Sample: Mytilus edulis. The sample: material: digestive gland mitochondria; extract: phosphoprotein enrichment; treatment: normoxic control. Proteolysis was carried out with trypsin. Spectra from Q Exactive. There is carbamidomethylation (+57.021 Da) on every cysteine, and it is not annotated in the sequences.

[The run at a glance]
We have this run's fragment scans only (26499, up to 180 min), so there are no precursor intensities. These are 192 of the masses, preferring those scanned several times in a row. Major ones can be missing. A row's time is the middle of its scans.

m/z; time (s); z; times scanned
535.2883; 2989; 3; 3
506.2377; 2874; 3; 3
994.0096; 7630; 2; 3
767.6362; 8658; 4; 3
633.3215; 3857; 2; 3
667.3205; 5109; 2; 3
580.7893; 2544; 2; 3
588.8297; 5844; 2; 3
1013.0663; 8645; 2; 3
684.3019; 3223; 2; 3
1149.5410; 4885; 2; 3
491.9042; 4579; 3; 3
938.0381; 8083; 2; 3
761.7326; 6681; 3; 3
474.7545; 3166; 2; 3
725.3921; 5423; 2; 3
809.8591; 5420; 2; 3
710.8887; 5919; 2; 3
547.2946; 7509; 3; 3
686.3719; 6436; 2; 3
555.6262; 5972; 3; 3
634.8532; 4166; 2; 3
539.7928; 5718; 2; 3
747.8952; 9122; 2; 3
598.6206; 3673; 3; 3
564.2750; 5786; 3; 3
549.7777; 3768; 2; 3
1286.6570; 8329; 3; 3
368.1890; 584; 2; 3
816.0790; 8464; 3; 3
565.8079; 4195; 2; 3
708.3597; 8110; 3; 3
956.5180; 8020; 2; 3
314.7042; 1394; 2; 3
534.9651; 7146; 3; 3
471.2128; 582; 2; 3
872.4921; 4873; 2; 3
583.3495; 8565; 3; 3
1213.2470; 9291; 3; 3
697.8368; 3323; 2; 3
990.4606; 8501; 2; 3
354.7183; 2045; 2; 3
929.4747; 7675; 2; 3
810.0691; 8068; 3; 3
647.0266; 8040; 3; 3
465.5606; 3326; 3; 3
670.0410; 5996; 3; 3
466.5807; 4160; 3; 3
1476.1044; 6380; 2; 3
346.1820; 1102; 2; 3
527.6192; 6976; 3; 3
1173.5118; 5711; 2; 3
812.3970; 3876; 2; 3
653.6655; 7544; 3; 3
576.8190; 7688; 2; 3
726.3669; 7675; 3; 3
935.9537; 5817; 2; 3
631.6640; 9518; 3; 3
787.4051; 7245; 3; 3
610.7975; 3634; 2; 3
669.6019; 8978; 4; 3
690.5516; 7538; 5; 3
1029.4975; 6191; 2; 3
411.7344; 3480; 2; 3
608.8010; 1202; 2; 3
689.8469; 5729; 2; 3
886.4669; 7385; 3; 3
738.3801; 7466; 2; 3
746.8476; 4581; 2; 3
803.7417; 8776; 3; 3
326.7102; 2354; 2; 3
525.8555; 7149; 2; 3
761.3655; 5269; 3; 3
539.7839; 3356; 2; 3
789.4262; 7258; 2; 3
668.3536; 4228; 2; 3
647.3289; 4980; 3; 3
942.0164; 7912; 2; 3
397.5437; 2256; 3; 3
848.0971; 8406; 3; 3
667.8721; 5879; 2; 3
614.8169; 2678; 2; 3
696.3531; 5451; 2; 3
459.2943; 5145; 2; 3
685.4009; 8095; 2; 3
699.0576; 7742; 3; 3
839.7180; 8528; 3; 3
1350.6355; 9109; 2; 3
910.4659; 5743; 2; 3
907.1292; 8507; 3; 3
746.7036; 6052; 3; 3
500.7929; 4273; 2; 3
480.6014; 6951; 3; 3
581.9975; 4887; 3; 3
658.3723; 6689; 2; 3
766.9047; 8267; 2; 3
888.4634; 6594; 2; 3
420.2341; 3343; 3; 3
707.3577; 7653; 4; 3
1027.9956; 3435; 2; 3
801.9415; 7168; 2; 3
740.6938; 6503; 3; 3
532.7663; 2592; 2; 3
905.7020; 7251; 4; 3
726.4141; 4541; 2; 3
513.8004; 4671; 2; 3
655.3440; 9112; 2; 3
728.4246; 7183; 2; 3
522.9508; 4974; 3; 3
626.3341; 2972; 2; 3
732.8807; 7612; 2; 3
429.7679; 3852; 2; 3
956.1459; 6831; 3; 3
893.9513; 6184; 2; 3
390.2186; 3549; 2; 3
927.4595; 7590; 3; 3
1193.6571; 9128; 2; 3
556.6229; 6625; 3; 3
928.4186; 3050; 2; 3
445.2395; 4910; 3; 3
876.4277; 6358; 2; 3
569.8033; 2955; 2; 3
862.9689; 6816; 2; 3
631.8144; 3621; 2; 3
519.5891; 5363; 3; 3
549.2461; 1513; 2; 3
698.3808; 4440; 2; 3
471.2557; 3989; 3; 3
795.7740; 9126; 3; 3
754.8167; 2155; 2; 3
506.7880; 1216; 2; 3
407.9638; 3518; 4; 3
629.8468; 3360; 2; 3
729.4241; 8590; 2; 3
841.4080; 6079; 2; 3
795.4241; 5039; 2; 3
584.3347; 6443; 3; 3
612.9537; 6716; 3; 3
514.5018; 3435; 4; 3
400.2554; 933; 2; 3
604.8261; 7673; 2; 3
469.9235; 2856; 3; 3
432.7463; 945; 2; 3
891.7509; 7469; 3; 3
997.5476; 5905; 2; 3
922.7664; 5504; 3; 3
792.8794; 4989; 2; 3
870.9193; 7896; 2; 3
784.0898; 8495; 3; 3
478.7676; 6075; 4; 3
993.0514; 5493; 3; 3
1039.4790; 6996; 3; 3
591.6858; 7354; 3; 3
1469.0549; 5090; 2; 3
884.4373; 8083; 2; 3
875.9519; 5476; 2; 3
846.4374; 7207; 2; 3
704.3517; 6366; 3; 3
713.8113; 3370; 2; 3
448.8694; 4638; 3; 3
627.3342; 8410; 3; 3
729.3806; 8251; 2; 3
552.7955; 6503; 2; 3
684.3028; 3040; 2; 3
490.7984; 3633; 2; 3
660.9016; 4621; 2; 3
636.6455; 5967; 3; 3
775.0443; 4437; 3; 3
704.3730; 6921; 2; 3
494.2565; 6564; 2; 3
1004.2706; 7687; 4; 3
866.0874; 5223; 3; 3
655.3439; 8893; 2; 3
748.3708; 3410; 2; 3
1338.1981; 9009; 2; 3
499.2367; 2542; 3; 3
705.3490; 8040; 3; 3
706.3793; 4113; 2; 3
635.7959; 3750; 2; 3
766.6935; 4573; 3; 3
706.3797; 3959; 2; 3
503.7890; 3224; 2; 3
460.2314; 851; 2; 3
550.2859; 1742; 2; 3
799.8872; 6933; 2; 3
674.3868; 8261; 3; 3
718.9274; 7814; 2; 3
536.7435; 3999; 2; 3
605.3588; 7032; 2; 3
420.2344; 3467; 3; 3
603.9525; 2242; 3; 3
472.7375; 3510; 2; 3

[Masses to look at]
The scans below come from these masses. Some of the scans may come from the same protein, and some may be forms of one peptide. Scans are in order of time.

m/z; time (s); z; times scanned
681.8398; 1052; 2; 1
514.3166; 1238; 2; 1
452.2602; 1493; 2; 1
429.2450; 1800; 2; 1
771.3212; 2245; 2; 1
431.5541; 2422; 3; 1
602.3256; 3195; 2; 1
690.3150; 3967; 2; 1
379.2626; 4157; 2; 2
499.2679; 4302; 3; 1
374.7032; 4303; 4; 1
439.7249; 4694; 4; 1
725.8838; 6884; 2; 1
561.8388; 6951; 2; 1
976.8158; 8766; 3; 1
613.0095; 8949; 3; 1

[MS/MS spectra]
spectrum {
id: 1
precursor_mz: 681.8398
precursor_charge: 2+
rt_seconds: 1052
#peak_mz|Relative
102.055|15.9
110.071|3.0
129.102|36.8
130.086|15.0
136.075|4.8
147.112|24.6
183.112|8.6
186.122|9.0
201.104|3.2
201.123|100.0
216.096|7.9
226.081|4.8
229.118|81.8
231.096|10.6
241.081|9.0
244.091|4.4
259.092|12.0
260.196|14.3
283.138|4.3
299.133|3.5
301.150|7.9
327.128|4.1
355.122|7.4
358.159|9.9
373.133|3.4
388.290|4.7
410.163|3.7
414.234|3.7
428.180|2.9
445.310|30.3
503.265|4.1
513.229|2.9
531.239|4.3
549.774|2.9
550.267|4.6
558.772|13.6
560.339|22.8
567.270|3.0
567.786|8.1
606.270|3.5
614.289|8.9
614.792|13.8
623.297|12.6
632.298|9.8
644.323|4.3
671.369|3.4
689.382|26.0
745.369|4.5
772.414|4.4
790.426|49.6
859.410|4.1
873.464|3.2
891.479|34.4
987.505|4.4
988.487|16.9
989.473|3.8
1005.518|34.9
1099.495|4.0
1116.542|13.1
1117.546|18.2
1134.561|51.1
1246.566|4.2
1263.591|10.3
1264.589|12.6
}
Call: VEENTTEDGKIK
How sure: high, 99%
Other possibilities: none
From: ATP-dependent 6-phosphofructokinase (MEDL_38709, A0A8S3T2K9)
Identified fragments: {"147.112": "y1", "260.196": "y2", "388.290": "y3", "445.310": "y4", "560.339": "y5", "689.382": "y6", "790.426": "y7", "891.479": "y8", "1005.518": "y9", "503.265": "y9(2+)", "1134.561": "y10", "567.786": "y10(2+)", "1263.591": "y11", "632.298": "y11(2+)", "229.118": "b2", "358.159": "b3", "129.102": "y1-18", "130.086": "y1-17", "671.369": "y6-18", "772.414": "y7-18", "873.464": "y8-18", "987.505": "y9-18", "988.487": "y9-17", "1116.542": "y10-18", "1117.546": "y10-17", "558.772": "y10-18(2+)", "1246.566": "y11-17", "623.297": "y11-18(2+)", "201.123": "a2", "186.122": "internal GK", "216.096": "internal NT", "226.081": "internal EN-18", "231.096": "internal TE", "241.081": "internal EE-18", "244.091": "internal EN", "259.092": "internal EE", "301.150": "internal DGK", "355.122": "internal EEN-18", "373.133": "internal EEN", "414.234": "internal DGKI", "102.055": "E immonium", "1264.589": "y11 13C"}

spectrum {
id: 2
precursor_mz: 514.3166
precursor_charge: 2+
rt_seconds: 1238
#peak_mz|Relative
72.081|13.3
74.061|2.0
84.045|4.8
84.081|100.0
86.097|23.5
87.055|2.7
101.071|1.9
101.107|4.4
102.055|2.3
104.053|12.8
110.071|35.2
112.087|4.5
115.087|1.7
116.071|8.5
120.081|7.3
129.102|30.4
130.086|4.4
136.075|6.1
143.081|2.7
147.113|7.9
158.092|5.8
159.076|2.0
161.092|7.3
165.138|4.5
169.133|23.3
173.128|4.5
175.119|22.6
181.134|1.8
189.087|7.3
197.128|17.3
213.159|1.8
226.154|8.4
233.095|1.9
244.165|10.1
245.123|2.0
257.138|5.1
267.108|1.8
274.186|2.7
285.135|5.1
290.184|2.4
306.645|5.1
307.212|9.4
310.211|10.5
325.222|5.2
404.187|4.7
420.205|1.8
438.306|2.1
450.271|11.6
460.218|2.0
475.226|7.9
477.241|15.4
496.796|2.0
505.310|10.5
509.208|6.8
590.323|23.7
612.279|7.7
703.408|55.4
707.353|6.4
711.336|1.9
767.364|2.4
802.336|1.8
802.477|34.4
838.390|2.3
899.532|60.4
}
Call: KPVLINTSR
How sure: high, 99%
Other possibilities: none
From: Glyoxylate reductase/hydroxypyruvate reductase (MEDL_9435, A0A8S3QIS5)
Identified fragments: {"175.119": "y1", "477.241": "y4", "590.323": "y5", "703.408": "y6", "802.477": "y7", "899.532": "y8", "450.271": "y8(2+)", "226.154": "b2", "325.222": "b3", "438.306": "b4", "158.092": "y1-17", "245.123": "y2-17", "460.218": "y4-17", "307.212": "b3-18", "101.107": "a1", "505.310": "precursor-18(2+)", "161.092": "internal TS-28", "169.133": "internal PV-28", "189.087": "internal TS", "197.128": "internal PV", "213.159": "internal VL", "310.211": "internal PVL", "72.081": "V immonium", "74.061": "T immonium", "84.081": "K-17 immonium", "86.097": "L/I immonium", "87.055": "N immonium", "112.087": "R-17 immonium"}

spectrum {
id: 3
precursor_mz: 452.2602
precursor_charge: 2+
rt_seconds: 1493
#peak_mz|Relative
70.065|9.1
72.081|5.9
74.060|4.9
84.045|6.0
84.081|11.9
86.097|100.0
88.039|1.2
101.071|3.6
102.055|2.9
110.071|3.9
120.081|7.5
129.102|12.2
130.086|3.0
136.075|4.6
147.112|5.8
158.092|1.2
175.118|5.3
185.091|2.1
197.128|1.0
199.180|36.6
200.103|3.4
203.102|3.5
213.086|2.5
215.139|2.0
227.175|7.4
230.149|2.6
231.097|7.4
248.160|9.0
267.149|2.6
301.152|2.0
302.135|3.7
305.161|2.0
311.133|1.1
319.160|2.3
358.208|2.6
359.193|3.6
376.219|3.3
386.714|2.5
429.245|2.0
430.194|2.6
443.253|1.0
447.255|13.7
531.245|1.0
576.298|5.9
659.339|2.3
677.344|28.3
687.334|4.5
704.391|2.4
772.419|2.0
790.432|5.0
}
Call: LLTEAQTK
How sure: high, 99%
Other possibilities: none
From: Band 7 domain-containing protein (MEDL_65085, A0A8S3V649)
Identified fragments: {"147.112": "y1", "248.160": "y2", "376.219": "y3", "447.255": "y4", "576.298": "y5", "677.344": "y6", "790.432": "y7", "227.175": "b2", "129.102": "y1-18", "130.086": "y1-17", "230.149": "y2-18", "358.208": "y3-18", "359.193": "y3-17", "429.245": "y4-18", "659.339": "y6-18", "772.419": "y7-18", "386.714": "y7-18(2+)", "199.180": "a2", "443.253": "precursor-18(2+)", "197.128": "internal LT-18", "200.103": "internal AQ", "203.102": "internal TE-28", "213.086": "internal TE-18", "215.139": "internal LT", "231.097": "internal TE", "301.152": "internal AQT", "302.135": "internal TEA", "430.194": "internal TEAQ", "74.060": "T immonium", "84.045": "E-18 immonium", "84.081": "K-17 immonium", "86.097": "L/I immonium", "101.071": "Q immonium", "102.055": "E immonium"}

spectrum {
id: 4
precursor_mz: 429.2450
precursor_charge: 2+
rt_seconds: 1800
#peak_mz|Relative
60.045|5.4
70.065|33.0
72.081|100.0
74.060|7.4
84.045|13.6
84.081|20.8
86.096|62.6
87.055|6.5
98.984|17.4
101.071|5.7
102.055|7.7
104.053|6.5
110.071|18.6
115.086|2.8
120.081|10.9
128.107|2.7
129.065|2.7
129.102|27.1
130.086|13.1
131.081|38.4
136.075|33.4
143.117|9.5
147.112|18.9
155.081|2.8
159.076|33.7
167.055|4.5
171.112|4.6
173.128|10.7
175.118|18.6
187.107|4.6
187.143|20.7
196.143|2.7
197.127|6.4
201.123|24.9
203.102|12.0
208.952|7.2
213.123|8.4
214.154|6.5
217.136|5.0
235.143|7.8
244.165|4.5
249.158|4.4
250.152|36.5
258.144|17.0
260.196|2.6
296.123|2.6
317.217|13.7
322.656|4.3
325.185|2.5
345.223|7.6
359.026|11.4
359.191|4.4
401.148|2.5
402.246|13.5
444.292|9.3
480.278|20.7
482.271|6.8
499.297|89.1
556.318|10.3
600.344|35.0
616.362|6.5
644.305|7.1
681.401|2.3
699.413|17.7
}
Call: SAVTPGGLR
How sure: high, 99%
Other possibilities: none
From: Serine hydroxymethyltransferase (MEDL_22890, A0A8S3RQZ8)
Identified fragments: {"175.118": "y1", "345.223": "y3", "402.246": "y4", "499.297": "y5", "250.152": "y5(2+)", "600.344": "y6", "699.413": "y7", "159.076": "b2", "258.144": "b3", "359.191": "b4", "482.271": "y5-17", "681.401": "y7-18", "60.045": "a1", "131.081": "a2", "143.117": "internal AV-28", "155.081": "internal PG", "171.112": "internal AV", "173.128": "internal VT-28", "201.123": "internal VT", "325.185": "internal PGGL", "70.065": "P immonium", "72.081": "V immonium", "74.060": "T immonium", "86.096": "L/I immonium"}

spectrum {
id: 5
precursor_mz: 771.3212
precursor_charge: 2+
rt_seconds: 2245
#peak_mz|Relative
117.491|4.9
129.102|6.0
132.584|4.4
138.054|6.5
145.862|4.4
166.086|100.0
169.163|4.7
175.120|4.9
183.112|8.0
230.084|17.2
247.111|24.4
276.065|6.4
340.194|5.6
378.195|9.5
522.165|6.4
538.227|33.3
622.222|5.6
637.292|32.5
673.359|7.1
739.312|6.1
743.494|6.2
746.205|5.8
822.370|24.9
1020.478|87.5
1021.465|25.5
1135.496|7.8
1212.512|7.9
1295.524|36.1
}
Call: VM(ox)CDPTGQVCSSGK
How sure: high, 99%
Other possibilities: none
From: ATP-dependent 6-phosphofructokinase (MEDL_38709, A0A8S3T2K9)
Identified fragments: {"378.195": "y4", "538.227": "y5", "637.292": "y6", "822.370": "y8", "1020.478": "y10", "1135.496": "y11", "1295.524": "y12", "247.111": "b2", "522.165": "b4", "129.102": "y1-18", "183.112": "b2-64", "276.065": "internal CD"}

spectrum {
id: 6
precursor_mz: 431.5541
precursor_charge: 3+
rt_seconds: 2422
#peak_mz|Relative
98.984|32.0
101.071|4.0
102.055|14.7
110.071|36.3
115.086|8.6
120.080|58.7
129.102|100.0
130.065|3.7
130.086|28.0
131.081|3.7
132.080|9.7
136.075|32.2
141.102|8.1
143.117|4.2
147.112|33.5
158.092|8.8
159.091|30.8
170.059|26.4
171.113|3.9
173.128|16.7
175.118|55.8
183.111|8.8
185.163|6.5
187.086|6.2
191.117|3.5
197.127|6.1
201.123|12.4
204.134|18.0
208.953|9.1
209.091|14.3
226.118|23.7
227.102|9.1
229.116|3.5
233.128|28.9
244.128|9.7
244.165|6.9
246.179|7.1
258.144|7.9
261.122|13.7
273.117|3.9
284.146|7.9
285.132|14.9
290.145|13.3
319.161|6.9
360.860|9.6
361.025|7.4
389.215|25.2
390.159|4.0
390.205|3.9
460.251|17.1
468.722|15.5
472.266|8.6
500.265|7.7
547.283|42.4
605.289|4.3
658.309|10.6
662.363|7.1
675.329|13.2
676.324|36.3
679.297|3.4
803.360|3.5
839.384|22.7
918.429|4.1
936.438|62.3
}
Call: IDKPYESAVDR
How sure: high, 99%
Other possibilities: none
From: Flavin reductase like domain-containing protein (MEDL_34608, A0A8S3SWM5)
Identified fragments: {"175.118": "y1", "290.145": "y2", "389.215": "y3", "460.251": "y4", "547.283": "y5", "676.324": "y6", "839.384": "y7", "936.438": "y8", "468.722": "y8(2+)", "229.116": "b2", "158.092": "y1-17", "273.117": "y2-17", "658.309": "y6-18", "918.429": "y8-18", "201.123": "a2", "258.144": "internal SAV", "102.055": "E immonium", "136.075": "Y immonium"}

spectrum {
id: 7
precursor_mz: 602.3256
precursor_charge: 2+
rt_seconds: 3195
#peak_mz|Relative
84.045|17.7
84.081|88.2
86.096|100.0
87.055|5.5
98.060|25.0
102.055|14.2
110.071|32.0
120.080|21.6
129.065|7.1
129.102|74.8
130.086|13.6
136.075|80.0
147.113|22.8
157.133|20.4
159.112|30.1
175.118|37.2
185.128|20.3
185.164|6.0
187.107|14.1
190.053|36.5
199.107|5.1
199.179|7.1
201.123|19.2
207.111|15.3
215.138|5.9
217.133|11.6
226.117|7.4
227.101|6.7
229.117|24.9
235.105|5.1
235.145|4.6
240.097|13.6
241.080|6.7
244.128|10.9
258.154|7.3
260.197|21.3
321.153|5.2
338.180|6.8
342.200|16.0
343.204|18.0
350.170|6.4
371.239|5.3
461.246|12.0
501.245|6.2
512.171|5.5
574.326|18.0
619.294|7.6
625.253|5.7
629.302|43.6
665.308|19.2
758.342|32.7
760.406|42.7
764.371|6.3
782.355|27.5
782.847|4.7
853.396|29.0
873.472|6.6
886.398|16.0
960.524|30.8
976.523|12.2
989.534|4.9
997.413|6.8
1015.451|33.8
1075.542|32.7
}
Call: KDSIWIQTGR
How sure: high, 99%
Other possibilities: none
From: ATP-dependent 6-phosphofructokinase (MEDL_38709, A0A8S3T2K9)
Identified fragments: {"175.118": "y1", "461.246": "y4", "574.326": "y5", "760.406": "y6", "960.524": "y8", "1075.542": "y9", "244.128": "b2", "226.117": "b2-18", "227.101": "b2-17", "84.045": "Q-17 immonium", "84.081": "K-17 immonium", "86.096": "L/I immonium"}

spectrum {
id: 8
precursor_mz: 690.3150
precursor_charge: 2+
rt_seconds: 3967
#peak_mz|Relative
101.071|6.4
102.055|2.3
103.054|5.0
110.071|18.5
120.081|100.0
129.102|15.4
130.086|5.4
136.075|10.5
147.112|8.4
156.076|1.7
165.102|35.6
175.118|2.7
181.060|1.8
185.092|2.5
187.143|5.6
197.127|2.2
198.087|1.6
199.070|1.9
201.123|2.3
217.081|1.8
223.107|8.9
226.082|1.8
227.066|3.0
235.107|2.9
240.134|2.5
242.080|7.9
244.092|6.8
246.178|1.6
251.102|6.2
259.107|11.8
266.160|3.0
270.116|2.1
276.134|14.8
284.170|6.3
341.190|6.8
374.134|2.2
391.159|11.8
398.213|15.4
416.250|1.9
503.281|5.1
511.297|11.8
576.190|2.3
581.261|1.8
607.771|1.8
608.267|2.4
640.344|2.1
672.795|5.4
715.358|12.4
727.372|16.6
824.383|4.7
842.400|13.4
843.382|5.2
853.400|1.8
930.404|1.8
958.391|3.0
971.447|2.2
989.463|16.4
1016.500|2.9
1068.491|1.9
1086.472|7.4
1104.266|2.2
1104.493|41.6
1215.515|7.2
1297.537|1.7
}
Call: FQDFDSELGGHK
How sure: high, 99%
Other possibilities: none
From: CYP20A (MEDL_27626, A0A8S3RXN7)
Identified fragments: {"147.112": "y1", "284.170": "y2", "341.190": "y3", "398.213": "y4", "511.297": "y5", "640.344": "y6", "727.372": "y7", "842.400": "y8", "989.463": "y9", "1104.493": "y10", "276.134": "b2", "391.159": "b3", "129.102": "y1-18", "130.086": "y1-17", "266.160": "y2-18", "824.383": "y8-18", "971.447": "y9-18", "1086.472": "y10-18", "607.771": "y11-18(2+)", "259.107": "b2-17", "374.134": "b3-17", "1215.515": "b11-18", "199.070": "internal SE-18", "217.081": "internal SE", "244.092": "internal QD", "101.071": "Q immonium", "102.055": "E immonium", "110.071": "H immonium", "120.081": "F immonium", "608.267": "y11-18(2+) 13C"}

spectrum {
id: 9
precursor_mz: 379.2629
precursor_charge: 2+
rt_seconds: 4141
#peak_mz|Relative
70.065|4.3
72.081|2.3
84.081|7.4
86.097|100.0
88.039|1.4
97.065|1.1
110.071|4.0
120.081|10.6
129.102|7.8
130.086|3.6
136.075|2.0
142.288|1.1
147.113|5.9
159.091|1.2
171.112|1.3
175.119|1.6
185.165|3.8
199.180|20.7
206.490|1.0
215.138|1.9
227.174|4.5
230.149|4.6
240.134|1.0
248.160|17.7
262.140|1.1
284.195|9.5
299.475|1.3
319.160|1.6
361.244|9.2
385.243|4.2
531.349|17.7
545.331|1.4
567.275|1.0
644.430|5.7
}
Call: LLGIITK
How sure: fairly high, 90%
Other possibilities: none
From: Chloride channel protein (MEDL_30141, A0A8S3S5R1)
Identified fragments: {"147.113": "y1", "248.160": "y2", "361.244": "y3", "531.349": "y5", "644.430": "y6", "227.174": "b2", "284.195": "b3", "129.102": "y1-18", "130.086": "y1-17", "230.149": "y2-18", "199.180": "a2", "171.112": "internal LG", "215.138": "internal IT", "385.243": "internal GIIT", "84.081": "K-17 immonium", "86.097": "L/I immonium"}

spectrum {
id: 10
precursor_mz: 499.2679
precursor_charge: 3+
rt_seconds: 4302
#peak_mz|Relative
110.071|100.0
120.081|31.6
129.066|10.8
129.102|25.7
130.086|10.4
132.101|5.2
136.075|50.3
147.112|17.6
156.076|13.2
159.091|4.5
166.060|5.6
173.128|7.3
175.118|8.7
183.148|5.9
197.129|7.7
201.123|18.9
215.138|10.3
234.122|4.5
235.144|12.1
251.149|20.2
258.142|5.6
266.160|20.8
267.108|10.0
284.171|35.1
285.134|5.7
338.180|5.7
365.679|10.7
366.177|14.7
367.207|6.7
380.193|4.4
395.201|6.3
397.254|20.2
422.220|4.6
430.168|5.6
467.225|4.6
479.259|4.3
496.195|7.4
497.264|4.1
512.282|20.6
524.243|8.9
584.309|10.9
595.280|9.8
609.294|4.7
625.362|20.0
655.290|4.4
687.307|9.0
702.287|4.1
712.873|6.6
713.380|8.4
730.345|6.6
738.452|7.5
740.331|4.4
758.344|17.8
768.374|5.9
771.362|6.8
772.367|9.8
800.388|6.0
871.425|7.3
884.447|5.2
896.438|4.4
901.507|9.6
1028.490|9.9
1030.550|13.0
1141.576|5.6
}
Call: AGSLHEYLLDIHK
How sure: high, 99%
Other possibilities: none
From: CYP20A (MEDL_27626, A0A8S3RXN7)
Identified fragments: {"147.112": "y1", "284.171": "y2", "397.254": "y3", "512.282": "y4", "625.362": "y5", "738.452": "y6", "901.507": "y7", "1030.550": "y8", "584.309": "y9(2+)", "712.873": "y12(2+)", "129.066": "b2", "595.280": "b6", "758.344": "b7", "871.425": "b8", "129.102": "y1-18", "130.086": "y1-17", "266.160": "y2-18", "740.331": "b7-18", "730.345": "a7", "173.128": "internal SL-28", "201.123": "internal SL", "251.149": "internal LH", "258.142": "internal GSL", "267.108": "internal HE", "338.180": "internal SLH", "366.177": "internal DIH", "380.193": "internal LHE", "395.201": "internal GSLH", "430.168": "internal HEY", "467.225": "internal SLHE", "479.259": "internal LDIH", "110.071": "H immonium", "136.075": "Y immonium", "713.380": "y12(2+) 13C"}

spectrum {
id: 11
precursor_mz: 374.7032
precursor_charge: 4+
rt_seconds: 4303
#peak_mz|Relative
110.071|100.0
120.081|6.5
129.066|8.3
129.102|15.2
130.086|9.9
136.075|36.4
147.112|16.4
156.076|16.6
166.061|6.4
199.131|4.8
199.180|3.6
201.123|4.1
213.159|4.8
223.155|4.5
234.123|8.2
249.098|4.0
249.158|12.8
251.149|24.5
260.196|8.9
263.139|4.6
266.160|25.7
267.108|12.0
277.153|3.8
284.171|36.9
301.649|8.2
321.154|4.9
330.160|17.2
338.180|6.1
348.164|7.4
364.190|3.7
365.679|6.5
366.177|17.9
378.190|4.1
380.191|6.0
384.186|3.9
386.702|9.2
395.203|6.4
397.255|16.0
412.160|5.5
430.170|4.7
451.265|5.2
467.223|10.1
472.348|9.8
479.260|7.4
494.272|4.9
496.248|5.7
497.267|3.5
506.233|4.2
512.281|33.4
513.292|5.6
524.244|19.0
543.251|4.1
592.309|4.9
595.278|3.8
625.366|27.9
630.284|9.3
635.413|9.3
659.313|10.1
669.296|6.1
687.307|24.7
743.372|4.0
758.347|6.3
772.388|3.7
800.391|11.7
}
Same neutral mass as scan 10, at another charge and at about the same time. Shared peaks include that scan's b2, b6, b7, y1, y2, y3, y4 and y5.
Call: AGSLHEYLLDIHK
How sure: high, 99%
Other possibilities: none
From: CYP20A (MEDL_27626, A0A8S3RXN7)
Identified fragments: {"147.112": "y1", "284.171": "y2", "397.255": "y3", "199.131": "y3(2+)", "512.281": "y4", "625.366": "y5", "129.066": "b2", "595.278": "b6", "758.347": "b7", "129.102": "y1-18", "130.086": "y1-17", "266.160": "y2-18", "494.272": "y4-18", "201.123": "internal SL", "223.155": "internal LH-28", "249.098": "internal HE-18", "249.158": "internal YL-28", "251.149": "internal LH", "267.108": "internal HE", "277.153": "internal YL", "338.180": "internal SLH", "366.177": "internal DIH", "380.191": "internal LHE", "395.203": "internal GSLH", "412.160": "internal HEY-18", "430.170": "internal HEY", "467.223": "internal SLHE", "479.260": "internal LDIH", "543.251": "internal LHEY", "110.071": "H immonium", "136.075": "Y immonium"}

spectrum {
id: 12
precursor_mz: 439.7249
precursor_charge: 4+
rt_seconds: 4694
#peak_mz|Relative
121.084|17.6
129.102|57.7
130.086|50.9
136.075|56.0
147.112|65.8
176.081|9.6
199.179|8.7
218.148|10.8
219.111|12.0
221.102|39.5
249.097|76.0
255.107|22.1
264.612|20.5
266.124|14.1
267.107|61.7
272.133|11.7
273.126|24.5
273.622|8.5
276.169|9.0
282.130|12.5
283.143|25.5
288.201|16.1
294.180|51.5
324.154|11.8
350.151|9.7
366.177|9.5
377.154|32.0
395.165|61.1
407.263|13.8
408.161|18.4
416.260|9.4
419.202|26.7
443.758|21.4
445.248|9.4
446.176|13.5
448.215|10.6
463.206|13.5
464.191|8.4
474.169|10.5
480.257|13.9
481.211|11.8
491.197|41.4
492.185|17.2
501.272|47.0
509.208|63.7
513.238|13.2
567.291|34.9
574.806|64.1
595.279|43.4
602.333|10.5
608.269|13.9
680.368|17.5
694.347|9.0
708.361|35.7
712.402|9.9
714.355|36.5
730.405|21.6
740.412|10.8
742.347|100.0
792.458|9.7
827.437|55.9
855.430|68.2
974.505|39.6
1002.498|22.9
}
Call: EHQNVFDRPPELFK
How sure: high, 99%
Other possibilities: none
From: CYP20A (MEDL_27626, A0A8S3RXN7)
Identified fragments: {"147.112": "y1", "294.180": "y2", "407.263": "y3", "730.405": "y6", "443.758": "y7(2+)", "501.272": "y8(2+)", "574.806": "y9(2+)", "267.107": "b2", "395.165": "b3", "509.208": "b4", "255.107": "b4(2+)", "608.269": "b5", "129.102": "y1-18", "130.086": "y1-17", "276.169": "y2-18", "712.402": "y6-18", "249.097": "b2-18", "377.154": "b3-18", "491.197": "b4-18", "492.185": "b4-17", "481.211": "a4", "266.124": "internal HQ", "272.133": "internal DR", "324.154": "internal PPE", "419.202": "internal FDR", "480.257": "internal RPPE"}

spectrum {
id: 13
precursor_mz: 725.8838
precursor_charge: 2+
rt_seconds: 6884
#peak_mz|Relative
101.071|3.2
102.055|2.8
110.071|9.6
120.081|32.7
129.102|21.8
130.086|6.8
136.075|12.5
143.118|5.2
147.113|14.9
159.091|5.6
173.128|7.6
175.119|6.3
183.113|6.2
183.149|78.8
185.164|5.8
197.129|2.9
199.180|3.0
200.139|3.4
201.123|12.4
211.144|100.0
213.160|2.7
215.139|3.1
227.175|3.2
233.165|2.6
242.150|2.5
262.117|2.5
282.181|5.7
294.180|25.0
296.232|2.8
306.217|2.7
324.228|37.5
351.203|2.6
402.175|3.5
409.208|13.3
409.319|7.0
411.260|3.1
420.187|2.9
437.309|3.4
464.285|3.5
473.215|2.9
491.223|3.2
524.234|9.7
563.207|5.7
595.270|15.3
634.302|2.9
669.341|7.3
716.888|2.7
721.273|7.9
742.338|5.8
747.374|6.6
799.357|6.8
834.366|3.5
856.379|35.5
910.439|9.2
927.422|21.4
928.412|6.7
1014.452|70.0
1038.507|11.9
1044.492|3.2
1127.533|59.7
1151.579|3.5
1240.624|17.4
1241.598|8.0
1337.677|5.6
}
Call: IPIISAGGFADDFK
How sure: high, 99%
Other possibilities: none
From: Receptor ligand binding region domain-containing protein (MEDL_33540, A0A8S3SN18)
Identified fragments: {"147.113": "y1", "294.180": "y2", "409.208": "y3", "524.234": "y4", "595.270": "y5", "742.338": "y6", "799.357": "y7", "856.379": "y8", "927.422": "y9", "1014.452": "y10", "1127.533": "y11", "1240.624": "y12", "1337.677": "y13", "669.341": "y13(2+)", "211.144": "b2", "324.228": "b3", "437.309": "b4", "129.102": "y1-18", "130.086": "y1-17", "420.187": "y8-17(2+)", "306.217": "b3-18", "183.149": "a2", "296.232": "a3", "409.319": "a4", "173.128": "internal IS-28", "183.113": "internal IS-18", "199.180": "internal II-28", "201.123": "internal IS", "227.175": "internal II", "262.117": "internal GGF", "411.260": "internal PIIS", "120.081": "F immonium"}

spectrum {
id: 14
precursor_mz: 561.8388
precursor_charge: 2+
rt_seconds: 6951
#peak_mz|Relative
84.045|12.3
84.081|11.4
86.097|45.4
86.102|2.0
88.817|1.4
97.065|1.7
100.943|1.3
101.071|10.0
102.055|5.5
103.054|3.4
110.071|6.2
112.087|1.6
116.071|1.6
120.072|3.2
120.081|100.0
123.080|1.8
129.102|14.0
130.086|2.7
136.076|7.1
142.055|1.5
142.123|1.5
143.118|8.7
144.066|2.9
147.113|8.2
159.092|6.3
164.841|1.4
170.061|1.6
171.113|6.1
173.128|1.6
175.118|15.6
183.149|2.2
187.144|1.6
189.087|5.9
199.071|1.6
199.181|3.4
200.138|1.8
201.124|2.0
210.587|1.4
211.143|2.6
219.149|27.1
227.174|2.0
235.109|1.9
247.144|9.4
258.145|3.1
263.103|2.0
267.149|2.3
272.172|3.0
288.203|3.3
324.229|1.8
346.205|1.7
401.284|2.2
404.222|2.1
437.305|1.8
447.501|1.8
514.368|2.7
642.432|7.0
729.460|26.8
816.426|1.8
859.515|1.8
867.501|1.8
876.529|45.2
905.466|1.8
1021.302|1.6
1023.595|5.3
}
Call: VFFSQLLLR
How sure: high, 99%
Other possibilities: none
From: Protein RFT1 homolog (MEDL_66193, A0A8S3VBR6)
Identified fragments: {"175.118": "y1", "288.203": "y2", "401.284": "y3", "514.368": "y4", "642.432": "y5", "729.460": "y6", "876.529": "y7", "1023.595": "y8", "247.144": "b2", "219.149": "a2", "199.181": "internal LL-28", "227.174": "internal LL", "235.109": "internal FS", "84.045": "Q-17 immonium", "86.097": "L/I immonium", "101.071": "Q immonium", "112.087": "R-17 immonium", "120.081": "F immonium"}

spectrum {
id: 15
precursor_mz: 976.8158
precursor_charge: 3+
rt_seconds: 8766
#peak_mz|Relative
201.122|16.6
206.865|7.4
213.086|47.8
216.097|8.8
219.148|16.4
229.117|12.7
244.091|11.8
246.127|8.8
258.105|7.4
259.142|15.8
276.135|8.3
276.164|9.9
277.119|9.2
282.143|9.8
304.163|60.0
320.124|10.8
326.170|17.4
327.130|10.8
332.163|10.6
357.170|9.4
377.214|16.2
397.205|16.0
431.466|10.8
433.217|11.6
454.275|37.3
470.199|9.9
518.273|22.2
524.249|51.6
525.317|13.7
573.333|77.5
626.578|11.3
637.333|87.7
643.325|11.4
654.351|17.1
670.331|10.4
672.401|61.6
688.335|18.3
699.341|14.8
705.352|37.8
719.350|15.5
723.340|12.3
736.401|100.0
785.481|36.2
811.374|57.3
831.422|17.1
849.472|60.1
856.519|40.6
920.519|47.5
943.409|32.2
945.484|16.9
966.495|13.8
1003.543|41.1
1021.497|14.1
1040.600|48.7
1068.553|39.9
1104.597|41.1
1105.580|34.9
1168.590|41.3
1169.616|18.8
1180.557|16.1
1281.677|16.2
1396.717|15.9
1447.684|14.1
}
Call: GVFVSNTPDIASDSAADLTM(ox)ALVLM(ox)TTR
How sure: fairly high, 90%
Other possibilities: none
From: Glyoxylate reductase/hydroxypyruvate reductase (MEDL_9435, A0A8S3QIS5)
Identified fragments: {"276.164": "y2", "377.214": "y3", "524.249": "y4", "637.333": "y5", "736.401": "y6", "849.472": "y7", "920.519": "y8", "1168.590": "y10", "1281.677": "y11", "1396.717": "y12", "304.163": "b3", "705.352": "b7", "259.142": "y2-17", "573.333": "y5-64", "672.401": "y6-64", "785.481": "y7-64", "856.519": "y8-64", "1104.597": "y10-64", "688.335": "b7-17", "258.105": "internal AAD", "320.124": "internal TM(ox)A", "326.170": "internal PDI", "332.163": "internal M(ox)AL", "397.205": "internal PDIA"}

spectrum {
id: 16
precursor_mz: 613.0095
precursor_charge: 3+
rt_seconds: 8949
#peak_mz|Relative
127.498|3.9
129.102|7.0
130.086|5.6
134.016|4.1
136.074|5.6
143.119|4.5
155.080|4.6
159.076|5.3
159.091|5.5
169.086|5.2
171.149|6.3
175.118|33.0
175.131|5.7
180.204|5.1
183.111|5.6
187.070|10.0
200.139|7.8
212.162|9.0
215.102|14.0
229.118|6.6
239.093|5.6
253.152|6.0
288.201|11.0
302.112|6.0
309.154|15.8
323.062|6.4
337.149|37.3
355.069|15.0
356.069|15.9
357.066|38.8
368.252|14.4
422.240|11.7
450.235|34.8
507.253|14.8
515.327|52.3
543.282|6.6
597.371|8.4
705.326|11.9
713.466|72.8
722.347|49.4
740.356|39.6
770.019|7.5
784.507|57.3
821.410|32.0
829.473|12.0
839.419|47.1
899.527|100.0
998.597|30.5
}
Call: QPGAIGSEVVDAVVNLIR
How sure: fairly high, 90%
Other possibilities: none
From: Uncharacterized protein (MEDL_49278, A0A8S3TZU4)
Identified fragments: {"175.118": "y1", "288.201": "y2", "515.327": "y4", "713.466": "y6", "784.507": "y7", "899.527": "y8", "998.597": "y9", "740.356": "b8", "839.419": "b9", "597.371": "y5-17", "337.149": "b4-17", "450.235": "b5-17", "507.253": "b6-17", "722.347": "b8-18", "821.410": "b9-18", "155.080": "internal PG", "159.076": "internal DA-28", "187.070": "internal DA", "215.102": "internal VD", "229.118": "internal EV"}

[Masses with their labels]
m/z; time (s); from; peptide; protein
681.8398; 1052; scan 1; VEENTTEDGKIK; ATP-dependent 6-phosphofructokinase (A0A8S3T2K9)
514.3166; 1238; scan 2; KPVLINTSR; Glyoxylate reductase/hydroxypyruvate reductase (A0A8S3QIS5)
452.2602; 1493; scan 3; LLTEAQTK; Band 7 domain-containing protein (A0A8S3V649)
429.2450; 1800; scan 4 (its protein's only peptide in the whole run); SAVTPGGLR; Serine hydroxymethyltransferase (A0A8S3RQZ8) (rests on one peptide)
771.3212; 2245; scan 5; VM(ox)CDPTGQVCSSGK; ATP-dependent 6-phosphofructokinase (A0A8S3T2K9)
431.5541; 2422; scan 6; IDKPYESAVDR; Flavin reductase like domain-containing protein (A0A8S3SWM5)
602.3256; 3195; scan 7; KDSIWIQTGR; ATP-dependent 6-phosphofructokinase (A0A8S3T2K9)
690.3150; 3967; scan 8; FQDFDSELGGHK; CYP20A (A0A8S3RXN7)
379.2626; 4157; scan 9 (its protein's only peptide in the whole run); LLGIITK; Chloride channel protein (A0A8S3S5R1) (rests on one peptide)
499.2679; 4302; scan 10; AGSLHEYLLDIHK; CYP20A (A0A8S3RXN7)
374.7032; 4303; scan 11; AGSLHEYLLDIHK; CYP20A (A0A8S3RXN7)
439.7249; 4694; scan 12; EHQNVFDRPPELFK; CYP20A (A0A8S3RXN7)
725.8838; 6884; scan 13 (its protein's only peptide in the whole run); IPIISAGGFADDFK; Receptor ligand binding region domain-containing protein (A0A8S3SN18) (rests on one peptide)
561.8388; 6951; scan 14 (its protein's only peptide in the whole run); VFFSQLLLR; Protein RFT1 homolog (A0A8S3VBR6) (rests on one peptide)
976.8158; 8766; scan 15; GVFVSNTPDIASDSAADLTM(ox)ALVLM(ox)TTR; Glyoxylate reductase/hydroxypyruvate reductase (A0A8S3QIS5)
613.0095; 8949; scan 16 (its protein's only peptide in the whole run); QPGAIGSEVVDAVVNLIR; Uncharacterized protein (A0A8S3TZU4) (rests on one peptide)

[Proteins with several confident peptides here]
- Scans 1, 5 and 7: 3 peptides of ATP-dependent 6-phosphofructokinase (MEDL_38709, A0A8S3T2K9). These scans cover residues 12-21, 414-427 and 733-744 of its 821 residues.
- Scans 2 and 15: 2 peptides of Glyoxylate reductase/hydroxypyruvate reductase (MEDL_9435, A0A8S3QIS5). These scans cover residues 92-119 and 230-238 of its 316 residues.
- Scans 8, 10, 11 and 12: 3 peptides of CYP20A (MEDL_27626, A0A8S3RXN7). These scans cover residues 51-63, 89-102 and 349-360 of its 468 residues.